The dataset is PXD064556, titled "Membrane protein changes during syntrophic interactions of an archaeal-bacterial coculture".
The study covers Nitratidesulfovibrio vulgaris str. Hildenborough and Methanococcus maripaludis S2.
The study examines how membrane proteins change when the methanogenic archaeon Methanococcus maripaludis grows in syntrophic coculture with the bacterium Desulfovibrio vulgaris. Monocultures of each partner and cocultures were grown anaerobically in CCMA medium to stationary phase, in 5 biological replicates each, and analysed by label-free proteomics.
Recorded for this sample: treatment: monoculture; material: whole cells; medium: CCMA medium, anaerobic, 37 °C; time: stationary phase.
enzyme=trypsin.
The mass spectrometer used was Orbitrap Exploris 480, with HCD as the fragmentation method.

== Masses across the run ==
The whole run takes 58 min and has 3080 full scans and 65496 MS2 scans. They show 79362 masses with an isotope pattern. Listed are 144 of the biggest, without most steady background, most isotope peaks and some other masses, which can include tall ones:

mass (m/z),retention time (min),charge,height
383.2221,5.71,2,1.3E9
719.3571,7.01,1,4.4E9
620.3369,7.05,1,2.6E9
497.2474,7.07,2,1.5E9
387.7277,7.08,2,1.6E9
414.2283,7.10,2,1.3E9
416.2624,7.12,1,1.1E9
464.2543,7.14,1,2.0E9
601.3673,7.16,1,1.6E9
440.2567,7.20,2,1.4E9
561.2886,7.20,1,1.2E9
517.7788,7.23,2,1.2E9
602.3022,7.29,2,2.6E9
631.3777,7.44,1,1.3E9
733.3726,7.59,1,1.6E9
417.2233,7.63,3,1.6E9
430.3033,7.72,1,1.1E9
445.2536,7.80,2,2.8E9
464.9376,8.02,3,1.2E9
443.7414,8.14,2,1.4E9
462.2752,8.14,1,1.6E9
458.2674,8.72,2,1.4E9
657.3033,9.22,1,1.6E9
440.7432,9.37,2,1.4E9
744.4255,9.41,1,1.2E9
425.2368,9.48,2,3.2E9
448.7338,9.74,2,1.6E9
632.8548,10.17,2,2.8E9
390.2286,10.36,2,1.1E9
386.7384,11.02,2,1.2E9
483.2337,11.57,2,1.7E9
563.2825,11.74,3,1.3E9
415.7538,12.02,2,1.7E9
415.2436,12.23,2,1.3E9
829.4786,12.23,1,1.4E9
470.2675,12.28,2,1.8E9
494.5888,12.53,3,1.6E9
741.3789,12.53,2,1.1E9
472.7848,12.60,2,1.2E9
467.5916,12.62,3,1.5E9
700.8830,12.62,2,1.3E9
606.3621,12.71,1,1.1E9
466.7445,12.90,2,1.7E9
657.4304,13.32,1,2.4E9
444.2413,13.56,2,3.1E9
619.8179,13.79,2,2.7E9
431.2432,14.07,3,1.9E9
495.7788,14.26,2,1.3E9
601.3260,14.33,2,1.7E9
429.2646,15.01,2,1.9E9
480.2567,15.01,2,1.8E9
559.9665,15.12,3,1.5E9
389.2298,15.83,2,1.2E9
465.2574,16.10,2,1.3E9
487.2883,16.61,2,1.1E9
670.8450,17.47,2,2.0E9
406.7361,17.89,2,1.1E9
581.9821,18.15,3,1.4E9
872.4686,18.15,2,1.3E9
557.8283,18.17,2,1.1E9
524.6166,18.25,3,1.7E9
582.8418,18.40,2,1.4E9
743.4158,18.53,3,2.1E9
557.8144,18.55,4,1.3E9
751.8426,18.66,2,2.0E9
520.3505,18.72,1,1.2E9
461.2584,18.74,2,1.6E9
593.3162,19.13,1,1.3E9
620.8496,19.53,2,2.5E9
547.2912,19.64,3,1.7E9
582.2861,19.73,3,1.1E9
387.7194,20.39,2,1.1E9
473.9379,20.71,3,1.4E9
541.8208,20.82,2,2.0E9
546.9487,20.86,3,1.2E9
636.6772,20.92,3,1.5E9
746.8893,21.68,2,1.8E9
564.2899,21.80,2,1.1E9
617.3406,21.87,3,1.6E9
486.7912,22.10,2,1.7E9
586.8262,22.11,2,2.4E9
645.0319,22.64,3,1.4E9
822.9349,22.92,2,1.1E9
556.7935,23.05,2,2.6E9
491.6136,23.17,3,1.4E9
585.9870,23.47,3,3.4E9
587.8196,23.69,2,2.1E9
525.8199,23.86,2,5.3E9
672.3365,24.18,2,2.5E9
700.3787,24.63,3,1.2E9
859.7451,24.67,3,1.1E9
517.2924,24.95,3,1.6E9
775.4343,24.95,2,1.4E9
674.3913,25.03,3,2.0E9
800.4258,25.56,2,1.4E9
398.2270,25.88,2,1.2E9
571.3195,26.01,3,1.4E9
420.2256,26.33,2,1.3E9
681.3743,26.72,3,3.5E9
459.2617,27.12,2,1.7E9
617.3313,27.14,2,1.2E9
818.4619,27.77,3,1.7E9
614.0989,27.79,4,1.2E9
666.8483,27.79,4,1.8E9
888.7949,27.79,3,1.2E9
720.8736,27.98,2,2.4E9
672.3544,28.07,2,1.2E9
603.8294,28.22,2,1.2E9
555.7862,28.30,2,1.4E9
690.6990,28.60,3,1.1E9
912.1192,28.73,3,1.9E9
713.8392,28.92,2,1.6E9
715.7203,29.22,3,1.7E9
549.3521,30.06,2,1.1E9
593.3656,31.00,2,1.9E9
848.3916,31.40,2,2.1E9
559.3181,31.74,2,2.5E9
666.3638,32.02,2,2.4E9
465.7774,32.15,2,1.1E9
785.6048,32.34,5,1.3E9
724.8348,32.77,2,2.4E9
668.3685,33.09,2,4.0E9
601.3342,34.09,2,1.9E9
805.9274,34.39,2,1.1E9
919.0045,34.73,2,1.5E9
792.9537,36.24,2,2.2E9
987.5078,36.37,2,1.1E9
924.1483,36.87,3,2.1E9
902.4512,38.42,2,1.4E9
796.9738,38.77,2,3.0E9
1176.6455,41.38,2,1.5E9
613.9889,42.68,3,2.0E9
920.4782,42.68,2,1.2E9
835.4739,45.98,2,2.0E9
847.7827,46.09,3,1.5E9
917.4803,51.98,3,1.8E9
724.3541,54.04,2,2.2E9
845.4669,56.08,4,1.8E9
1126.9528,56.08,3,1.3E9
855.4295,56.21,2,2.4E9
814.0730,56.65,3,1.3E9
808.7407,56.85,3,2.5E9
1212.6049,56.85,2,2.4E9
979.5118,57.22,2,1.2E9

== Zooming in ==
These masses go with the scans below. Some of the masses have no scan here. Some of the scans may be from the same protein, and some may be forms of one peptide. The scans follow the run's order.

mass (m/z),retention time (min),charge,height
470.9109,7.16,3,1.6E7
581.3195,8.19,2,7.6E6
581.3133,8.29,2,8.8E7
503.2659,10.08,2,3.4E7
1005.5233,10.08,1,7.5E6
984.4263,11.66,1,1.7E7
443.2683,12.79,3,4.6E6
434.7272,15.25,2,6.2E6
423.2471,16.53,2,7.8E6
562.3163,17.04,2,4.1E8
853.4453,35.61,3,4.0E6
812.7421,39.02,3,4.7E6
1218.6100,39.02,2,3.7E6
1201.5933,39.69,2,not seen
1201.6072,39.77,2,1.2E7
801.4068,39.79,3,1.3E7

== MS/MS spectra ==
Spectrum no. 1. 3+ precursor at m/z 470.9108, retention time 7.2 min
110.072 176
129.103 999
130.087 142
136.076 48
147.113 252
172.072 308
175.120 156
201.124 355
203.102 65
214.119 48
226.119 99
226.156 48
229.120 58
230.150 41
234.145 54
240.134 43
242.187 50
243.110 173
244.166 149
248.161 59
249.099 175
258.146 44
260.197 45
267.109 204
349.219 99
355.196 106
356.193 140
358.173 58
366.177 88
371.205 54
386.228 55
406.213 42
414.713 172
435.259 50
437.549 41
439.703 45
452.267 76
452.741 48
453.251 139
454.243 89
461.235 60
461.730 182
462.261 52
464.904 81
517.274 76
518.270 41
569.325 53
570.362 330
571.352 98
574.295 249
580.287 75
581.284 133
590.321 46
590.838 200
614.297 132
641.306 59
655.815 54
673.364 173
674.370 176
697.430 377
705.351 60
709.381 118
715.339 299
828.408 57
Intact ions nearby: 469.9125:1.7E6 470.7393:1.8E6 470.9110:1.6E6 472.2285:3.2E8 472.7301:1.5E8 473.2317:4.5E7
Interpretation: unknown

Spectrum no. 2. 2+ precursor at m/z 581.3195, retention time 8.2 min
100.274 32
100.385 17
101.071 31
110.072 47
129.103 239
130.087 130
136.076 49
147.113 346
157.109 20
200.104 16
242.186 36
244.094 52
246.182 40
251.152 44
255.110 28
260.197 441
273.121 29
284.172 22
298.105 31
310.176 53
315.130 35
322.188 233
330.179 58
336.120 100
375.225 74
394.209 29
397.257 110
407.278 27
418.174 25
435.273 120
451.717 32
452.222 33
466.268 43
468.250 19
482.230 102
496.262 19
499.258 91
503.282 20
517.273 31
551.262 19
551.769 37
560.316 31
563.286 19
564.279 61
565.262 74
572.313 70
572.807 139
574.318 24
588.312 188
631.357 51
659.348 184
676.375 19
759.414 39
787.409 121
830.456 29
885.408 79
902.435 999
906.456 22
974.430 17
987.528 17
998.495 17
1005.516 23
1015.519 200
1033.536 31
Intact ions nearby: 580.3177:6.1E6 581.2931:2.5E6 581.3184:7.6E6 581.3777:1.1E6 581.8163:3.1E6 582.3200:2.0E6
Interpretation: RVSSSAAQDLK [very strong]
Peaks accounted for:
imm Q	101.071
y1-H2O+	129.103
y1-NH3+	130.087
y1+	147.113
internal AQ	200.104
y2-H2O+	242.186
internal QD	244.094
y2+	260.197
internal AQD	315.130
b7++	330.179
y3+	375.225
b8++	394.209
b9++	451.717
b9++ isotope	452.222
b5-H2O+	499.258
y4+	503.282
b5+	517.273
a6+	560.316
precursor-H2O++	572.313
precursor-NH3++	572.807
y5+	574.318
b6+	588.312
a7+	631.357
b7+	659.348
a8+	759.414
b8+	787.409
b9-NH3+	885.408
b9+	902.435
y9+	906.456
a10+	987.528
b10-NH3+	998.495
y10+	1005.516
b10+	1015.519

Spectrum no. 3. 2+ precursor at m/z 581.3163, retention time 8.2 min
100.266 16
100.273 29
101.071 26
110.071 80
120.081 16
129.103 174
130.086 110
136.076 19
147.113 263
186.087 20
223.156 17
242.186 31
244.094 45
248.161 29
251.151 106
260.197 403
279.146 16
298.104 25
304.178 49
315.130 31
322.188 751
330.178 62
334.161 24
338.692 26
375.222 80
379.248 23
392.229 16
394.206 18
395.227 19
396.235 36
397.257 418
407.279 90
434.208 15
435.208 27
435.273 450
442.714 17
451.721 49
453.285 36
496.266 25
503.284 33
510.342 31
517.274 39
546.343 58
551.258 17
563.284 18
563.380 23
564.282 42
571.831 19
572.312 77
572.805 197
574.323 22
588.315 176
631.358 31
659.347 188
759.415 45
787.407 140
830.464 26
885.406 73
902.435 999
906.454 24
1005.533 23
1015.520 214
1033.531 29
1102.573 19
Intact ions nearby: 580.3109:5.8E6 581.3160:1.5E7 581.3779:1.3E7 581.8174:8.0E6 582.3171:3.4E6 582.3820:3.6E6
The same precursor as scan 2 and at about the same time. Recurring here: scan 2's b9++, b10+, y1+, y2+, y3+, y4+, y5+ and y9+.
Interpretation: RVSSSAAQDLK [very strong]
Peaks accounted for:
imm Q	101.071
y1-H2O+	129.103
y1-NH3+	130.086
y1+	147.113
y2-H2O+	242.186
internal QD	244.094
y2+	260.197
internal AQD	315.130
b7++	330.178
y3+	375.222
b8++	394.206
b9-H2O++	442.714
b9++	451.721
y4+	503.284
b5+	517.274
precursor-H2O++	572.312
precursor-NH3++	572.805
y5+	574.323
b6+	588.315
a7+	631.358
b7+	659.347
a8+	759.415
b8+	787.407
b9-NH3+	885.406
b9+	902.435
y9+	906.454
b10+	1015.520

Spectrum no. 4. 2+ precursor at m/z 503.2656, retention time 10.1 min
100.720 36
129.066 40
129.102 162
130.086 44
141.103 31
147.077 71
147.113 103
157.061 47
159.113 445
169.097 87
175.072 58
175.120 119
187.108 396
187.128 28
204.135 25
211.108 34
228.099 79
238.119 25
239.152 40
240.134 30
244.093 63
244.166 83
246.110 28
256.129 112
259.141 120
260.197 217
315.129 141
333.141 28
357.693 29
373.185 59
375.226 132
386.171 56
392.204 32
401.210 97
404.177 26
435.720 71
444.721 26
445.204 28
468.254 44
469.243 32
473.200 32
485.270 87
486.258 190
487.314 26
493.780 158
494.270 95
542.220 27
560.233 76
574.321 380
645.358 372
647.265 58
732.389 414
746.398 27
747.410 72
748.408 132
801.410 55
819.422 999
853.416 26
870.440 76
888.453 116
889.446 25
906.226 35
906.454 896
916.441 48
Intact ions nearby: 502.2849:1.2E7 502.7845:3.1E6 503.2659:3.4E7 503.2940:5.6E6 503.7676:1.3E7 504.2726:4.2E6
Compared with scan 3, the neutral mass is about 156.10 Da lighter. Recurring here: that scan's y1+, y2+, y3+, y5+ and y9+.
Interpretation: VSSSAAQDLK [very strong]
Peaks accounted for:
y1-H2O+	129.102
y1-NH3+	130.086
internal SS-CO	147.077
y1+	147.113
internal SS-H2O	157.061
a2+	159.113
b2-H2O+	169.097
internal SS	175.072
b2+	187.108
internal SSA-H2O	228.099
internal QD	244.093
internal SSA	246.110
b3-H2O+	256.129
y2+	260.197
internal AQD	315.129
internal SSSA	333.141
y7-H2O++	357.693
y3+	375.226
internal AAQD	386.171
y8-H2O++	401.210
y9-H2O++	444.721
y4-H2O+	485.270
y4-NH3+	486.258
y5+	574.321
y6+	645.358
y7+	732.389
y8-H2O+	801.410
y8+	819.422
y9+	906.454

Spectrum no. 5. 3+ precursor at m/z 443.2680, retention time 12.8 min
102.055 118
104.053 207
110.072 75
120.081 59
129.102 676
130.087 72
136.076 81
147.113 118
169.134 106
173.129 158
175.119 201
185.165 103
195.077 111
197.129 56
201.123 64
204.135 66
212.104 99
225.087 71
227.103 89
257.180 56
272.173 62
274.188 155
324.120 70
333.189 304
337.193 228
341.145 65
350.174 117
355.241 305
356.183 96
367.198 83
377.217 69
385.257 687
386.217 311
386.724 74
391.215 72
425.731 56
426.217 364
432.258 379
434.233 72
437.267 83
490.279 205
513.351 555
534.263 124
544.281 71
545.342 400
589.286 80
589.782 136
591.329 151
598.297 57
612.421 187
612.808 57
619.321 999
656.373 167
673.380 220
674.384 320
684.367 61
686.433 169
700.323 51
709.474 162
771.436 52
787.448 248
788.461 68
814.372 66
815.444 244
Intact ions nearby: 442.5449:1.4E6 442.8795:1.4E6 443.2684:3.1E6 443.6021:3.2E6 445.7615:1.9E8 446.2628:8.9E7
Interpretation: RIYGEPVKPLR [very strong]
Peaks accounted for:
imm E	102.055
imm Y	136.076
y1+	175.119
y4++	257.180
b6-NH3++	350.174
y6++	355.241
y3+	385.257
precursor-H2O+++	437.267
b4+	490.279
y4+	513.351
a5+	591.329
y5+	612.421
b5+	619.321
y6+	709.474
a7+	787.448
b7+	815.444

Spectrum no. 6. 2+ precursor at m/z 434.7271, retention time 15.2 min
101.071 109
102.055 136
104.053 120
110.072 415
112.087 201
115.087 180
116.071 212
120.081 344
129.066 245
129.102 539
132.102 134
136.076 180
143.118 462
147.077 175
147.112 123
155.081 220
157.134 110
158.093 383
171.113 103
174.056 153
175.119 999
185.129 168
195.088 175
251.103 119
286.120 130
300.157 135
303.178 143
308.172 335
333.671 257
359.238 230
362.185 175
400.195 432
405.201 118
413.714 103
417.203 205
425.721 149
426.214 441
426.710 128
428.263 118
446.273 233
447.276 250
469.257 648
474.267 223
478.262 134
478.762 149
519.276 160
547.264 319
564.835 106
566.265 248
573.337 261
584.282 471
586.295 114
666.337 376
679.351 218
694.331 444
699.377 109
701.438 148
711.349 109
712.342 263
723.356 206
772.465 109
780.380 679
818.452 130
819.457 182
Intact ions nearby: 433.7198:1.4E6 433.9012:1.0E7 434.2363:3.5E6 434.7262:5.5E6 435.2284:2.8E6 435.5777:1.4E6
Interpretation: AGRDFFR [very strong]
Peaks accounted for:
a2+	101.071
imm R-NH3	112.087
imm F	120.081
b2+	129.066
y1-NH3+	158.093
y1+	175.119
y5-NH3++	362.185
b4+	400.195
precursor-H2O++	425.721
precursor-NH3++	426.214
y3+	469.257
b5+	547.264
y4+	584.282
a6+	666.337
b6+	694.331
y5-NH3+	723.356
y6-NH3+	780.380

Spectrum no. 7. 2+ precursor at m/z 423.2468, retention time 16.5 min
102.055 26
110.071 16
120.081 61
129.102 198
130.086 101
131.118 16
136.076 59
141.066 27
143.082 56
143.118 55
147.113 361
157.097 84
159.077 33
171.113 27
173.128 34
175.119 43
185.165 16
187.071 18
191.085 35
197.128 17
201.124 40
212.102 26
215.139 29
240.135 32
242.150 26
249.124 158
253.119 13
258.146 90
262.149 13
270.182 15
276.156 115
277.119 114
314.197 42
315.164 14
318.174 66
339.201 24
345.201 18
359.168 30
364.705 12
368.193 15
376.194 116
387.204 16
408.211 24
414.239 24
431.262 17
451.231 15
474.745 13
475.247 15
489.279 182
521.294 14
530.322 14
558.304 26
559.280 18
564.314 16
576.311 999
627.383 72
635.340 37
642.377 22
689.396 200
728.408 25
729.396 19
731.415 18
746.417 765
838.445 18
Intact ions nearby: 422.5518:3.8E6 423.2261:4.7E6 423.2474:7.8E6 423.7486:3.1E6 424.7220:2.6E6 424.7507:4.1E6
Interpretation: VGISINSR [very strong]
Peaks accounted for:
a2+	129.102
internal GI-CO	143.118
b2+	157.097
internal GI	171.113
internal IS-CO	173.128
y1+	175.119
internal IS	201.124
internal GIS-H2O	240.135
internal GIS	258.146
y2+	262.149
b3+	270.182
internal SIN	315.164
b4-H2O+	339.201
y6++	345.201
y3-NH3+	359.168
y7-H2O++	364.705
y3+	376.194
precursor-H2O++	414.239
y4+	489.279
y5-H2O+	558.304
y5-NH3+	559.280
y5+	576.311
y6+	689.396
y7-H2O+	728.408
y7-NH3+	729.396
y7+	746.417

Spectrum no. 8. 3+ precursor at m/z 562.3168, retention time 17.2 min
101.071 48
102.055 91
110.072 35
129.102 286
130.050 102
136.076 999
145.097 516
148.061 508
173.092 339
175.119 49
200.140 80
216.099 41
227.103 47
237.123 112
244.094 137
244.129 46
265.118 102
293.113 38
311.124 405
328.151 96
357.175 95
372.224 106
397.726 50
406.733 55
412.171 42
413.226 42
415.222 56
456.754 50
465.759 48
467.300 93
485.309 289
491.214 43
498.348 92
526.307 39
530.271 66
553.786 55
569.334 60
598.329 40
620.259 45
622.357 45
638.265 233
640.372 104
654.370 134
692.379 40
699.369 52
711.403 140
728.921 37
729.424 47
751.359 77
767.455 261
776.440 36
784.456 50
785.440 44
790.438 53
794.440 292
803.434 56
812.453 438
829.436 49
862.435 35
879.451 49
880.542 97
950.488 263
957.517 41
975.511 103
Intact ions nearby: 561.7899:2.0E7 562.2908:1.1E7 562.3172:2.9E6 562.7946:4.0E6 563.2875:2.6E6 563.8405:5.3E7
Interpretation: no reliable match
Some peaks fit a peptide that may have been co-isolated: TAAKLPETYE (2+, m/z 561.79): y1+ 148.061, b2+ 173.092, b3+ 244.129, y2+ 311.124, b4+ 372.224, y3+ 412.171, b5+ 485.309, y5+ 638.265, b7+ 711.403, b8+ 812.453, y7+ 879.451, y8+ 950.488, b9+ 975.511

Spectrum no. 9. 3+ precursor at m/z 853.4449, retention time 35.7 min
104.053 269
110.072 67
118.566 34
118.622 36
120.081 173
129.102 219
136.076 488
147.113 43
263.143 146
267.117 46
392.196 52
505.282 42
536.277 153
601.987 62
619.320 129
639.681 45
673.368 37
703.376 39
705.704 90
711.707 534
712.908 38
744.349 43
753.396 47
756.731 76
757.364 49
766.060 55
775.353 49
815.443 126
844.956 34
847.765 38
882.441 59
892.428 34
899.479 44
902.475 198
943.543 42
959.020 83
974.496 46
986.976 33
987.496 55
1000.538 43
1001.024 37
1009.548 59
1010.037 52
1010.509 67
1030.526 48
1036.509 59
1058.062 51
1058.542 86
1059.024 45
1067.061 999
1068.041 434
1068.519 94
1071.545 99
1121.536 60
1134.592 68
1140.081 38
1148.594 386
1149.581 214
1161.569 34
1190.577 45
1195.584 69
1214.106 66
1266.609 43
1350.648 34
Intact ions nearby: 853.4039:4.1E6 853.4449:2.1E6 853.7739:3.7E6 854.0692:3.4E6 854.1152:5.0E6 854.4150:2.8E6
Interpretation: RIYGEPVKPLRDYTDLTDYML [very strong]
Peaks accounted for:
imm M	104.053
imm Y	136.076
y2+	263.143
b5+	619.320
b12++	712.908
b7+	815.443
b14++	844.956
precursor-NH3+++	847.765
b15++	902.475
b8+	943.543
b16++	959.020
b17-H2O++	1000.538
b17-NH3++	1001.024
b17++	1009.548
b18-H2O++	1058.062
b18-NH3++	1058.542
b18++	1067.061
b19-NH3++	1140.081
b19++	1148.594
b20++	1214.106
Probable co-eluting peptide: SSATAEDLPDASFAGQQETFLNMK (3+, m/z 853.40): y1+ 147.113, y3+ 392.196, y4+ 505.282, y6+ 753.396, b8+ 775.353, y7+ 882.441, y10+ 1195.584

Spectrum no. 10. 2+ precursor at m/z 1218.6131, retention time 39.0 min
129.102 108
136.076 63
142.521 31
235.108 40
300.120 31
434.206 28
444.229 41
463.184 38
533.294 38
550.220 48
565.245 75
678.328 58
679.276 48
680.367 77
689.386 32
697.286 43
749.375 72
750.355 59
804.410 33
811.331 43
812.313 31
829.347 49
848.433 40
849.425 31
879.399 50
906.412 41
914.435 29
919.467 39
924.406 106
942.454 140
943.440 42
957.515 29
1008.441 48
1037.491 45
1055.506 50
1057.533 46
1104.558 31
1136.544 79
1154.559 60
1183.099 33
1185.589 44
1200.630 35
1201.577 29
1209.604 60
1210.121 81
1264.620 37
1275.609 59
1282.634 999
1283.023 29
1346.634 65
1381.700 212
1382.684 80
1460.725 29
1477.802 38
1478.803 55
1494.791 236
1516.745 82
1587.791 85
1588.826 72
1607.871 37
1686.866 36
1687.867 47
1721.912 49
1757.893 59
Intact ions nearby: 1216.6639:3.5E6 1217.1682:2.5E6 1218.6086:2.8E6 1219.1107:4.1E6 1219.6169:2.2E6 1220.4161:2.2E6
Interpretation: ESTYSFNILVPQDYVFEEKK [strong]
Peaks accounted for:
y1-H2O+	129.102
imm Y	136.076
internal SF	235.108
b3-H2O+	300.120
b4-H2O+	463.184
y4+	533.294
b5-H2O+	550.220
y5+	680.367
b6-H2O+	697.286
b7-H2O+	811.331
b7-NH3+	812.313
b7+	829.347
b8-H2O+	924.406
b9-H2O+	1037.491
b9+	1055.506
y8+	1057.533
b10+	1154.559
y9+	1185.589
precursor-H2O++	1209.604
y10-H2O+	1264.620
y10+	1282.634
y11+	1381.700
y12+	1494.791
y13+	1607.871
y14+	1721.912

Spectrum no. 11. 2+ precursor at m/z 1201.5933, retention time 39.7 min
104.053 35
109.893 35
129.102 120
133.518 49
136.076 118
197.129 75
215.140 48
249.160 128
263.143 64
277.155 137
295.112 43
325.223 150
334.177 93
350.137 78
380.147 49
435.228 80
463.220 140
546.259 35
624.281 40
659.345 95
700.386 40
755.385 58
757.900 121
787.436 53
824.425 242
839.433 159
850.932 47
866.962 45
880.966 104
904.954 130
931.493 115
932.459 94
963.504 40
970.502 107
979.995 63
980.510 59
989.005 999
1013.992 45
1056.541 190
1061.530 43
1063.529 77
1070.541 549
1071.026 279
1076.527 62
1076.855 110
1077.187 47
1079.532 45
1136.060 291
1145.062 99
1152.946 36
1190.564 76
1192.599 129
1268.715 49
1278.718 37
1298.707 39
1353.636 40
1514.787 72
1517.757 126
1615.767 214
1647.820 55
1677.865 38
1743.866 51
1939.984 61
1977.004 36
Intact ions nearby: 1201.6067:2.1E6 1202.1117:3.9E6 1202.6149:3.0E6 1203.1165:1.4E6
Against scan 9, this peptide measures about 156.14 Da lighter. Shared peaks include that scan's y2+. Moved by the same mass, divided by the ion's charge: that scan's b16++ to 880.966 (b15++ here), b17++ to 931.493 (b16++ here), b18++ to 989.005 (b17++ here), b19++ to 1070.541 (b18++ here), b20++ to 1136.060 (b19++ here).
Interpretation: IYGEPVKPLRDYTDLTDYML [strong]
Peaks accounted for:
imm M	104.053
imm Y	136.076
internal PV	197.129
internal LT	215.140
a2+	249.160
y2+	263.143
b2+	277.155
internal YM	295.112
internal PVK	325.223
b3+	334.177
internal YGE	350.137
internal DYT	380.147
a4+	435.228
b4+	463.220
b6+	659.345
b13-H2O++	757.900
b7+	787.436
b14++	824.425
b15++	880.966
b16++	931.493
y16++	970.502
b17-H2O++	979.995
b17++	989.005
b18-H2O++	1061.530
y18++	1063.529
b18++	1070.541
b19++	1136.060
y19++	1145.062
precursor-H2O++	1192.599
b11+	1268.715
y13+	1615.767
y14+	1743.866
y16+	1939.984
b17+	1977.004

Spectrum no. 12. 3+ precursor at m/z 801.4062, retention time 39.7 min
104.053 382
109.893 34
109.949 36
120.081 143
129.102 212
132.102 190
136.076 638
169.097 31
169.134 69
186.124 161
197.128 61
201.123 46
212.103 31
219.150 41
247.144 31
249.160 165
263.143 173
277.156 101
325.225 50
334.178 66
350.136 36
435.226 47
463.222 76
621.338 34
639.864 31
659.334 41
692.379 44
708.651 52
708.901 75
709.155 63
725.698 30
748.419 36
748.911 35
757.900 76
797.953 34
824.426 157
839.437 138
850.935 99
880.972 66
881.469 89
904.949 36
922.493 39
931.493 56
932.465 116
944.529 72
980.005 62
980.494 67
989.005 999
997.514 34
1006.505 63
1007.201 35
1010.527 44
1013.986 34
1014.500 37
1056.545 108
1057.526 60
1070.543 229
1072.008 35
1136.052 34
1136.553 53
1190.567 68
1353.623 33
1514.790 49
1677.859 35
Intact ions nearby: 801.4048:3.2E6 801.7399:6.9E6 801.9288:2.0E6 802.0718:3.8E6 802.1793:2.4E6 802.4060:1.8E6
The same neutral mass as scan 11, in a different charge state and at about the same time. The peaks in common include that scan's b6+, b14++, b15++, b16++, b17++, b18++, b19++ and y2+.
Interpretation: IYGEPVKPLRDYTDLTDYML [very strong]
Peaks accounted for:
imm M	104.053
y1+	132.102
imm Y	136.076
internal PV-CO	169.134
internal PV	197.128
a2+	249.160
y2+	263.143
b2+	277.156
internal PVK	325.225
b3+	334.178
internal YGE	350.136
a4+	435.226
b4+	463.222
b6+	659.334
b13-H2O++	757.900
b14++	824.426
b15++	880.972
b15++ isotope	881.469
b16-H2O++	922.493
b16++	931.493
b17-H2O++	980.005
b17-NH3++	980.494
b17++	989.005
b18++	1070.543
b19++	1136.052
y19-NH3++	1136.553
b13-H2O+	1514.790

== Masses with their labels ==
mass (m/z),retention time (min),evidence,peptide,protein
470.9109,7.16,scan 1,unassigned,-
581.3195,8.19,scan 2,RVSSSAAQDLK,Uncharacterized protein (Q6LZG1)
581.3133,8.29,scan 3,RVSSSAAQDLK,Uncharacterized protein (Q6LZG1)
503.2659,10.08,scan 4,VSSSAAQDLK,Uncharacterized protein (Q6LZG1)
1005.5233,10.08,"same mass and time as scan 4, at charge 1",VSSSAAQDLK,Uncharacterized protein (Q6LZG1)
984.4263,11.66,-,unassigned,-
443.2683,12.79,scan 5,RIYGEPVKPLR,Uncharacterized protein (Q6LZG1)
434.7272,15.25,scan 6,AGRDFFR,Uncharacterized protein (Q6LZG1)
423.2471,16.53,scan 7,VGISINSR,Uncharacterized protein (Q6LZG1)
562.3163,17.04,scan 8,unassigned,-
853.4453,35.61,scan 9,RIYGEPVKPLRDYTDLTDYML,Uncharacterized protein (Q6LZG1)
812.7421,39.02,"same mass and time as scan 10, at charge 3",ESTYSFNILVPQDYVFEEKK,Uncharacterized protein (Q6LZG1)
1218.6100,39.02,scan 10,ESTYSFNILVPQDYVFEEKK,Uncharacterized protein (Q6LZG1)
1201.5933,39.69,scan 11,IYGEPVKPLRDYTDLTDYML,Uncharacterized protein (Q6LZG1)
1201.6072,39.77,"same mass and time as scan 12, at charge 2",IYGEPVKPLRDYTDLTDYML,Uncharacterized protein (Q6LZG1)
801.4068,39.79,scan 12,IYGEPVKPLRDYTDLTDYML,Uncharacterized protein (Q6LZG1)

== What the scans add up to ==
- Scans 2, 3, 4, 5, 6, 7, 9, 10, 11 and 12: 8 peptides of Uncharacterized protein (MMP0668, Q6LZG1). These scans cover residues 101-111, 124-151, 155-161 and 182-202 of its 202 residues.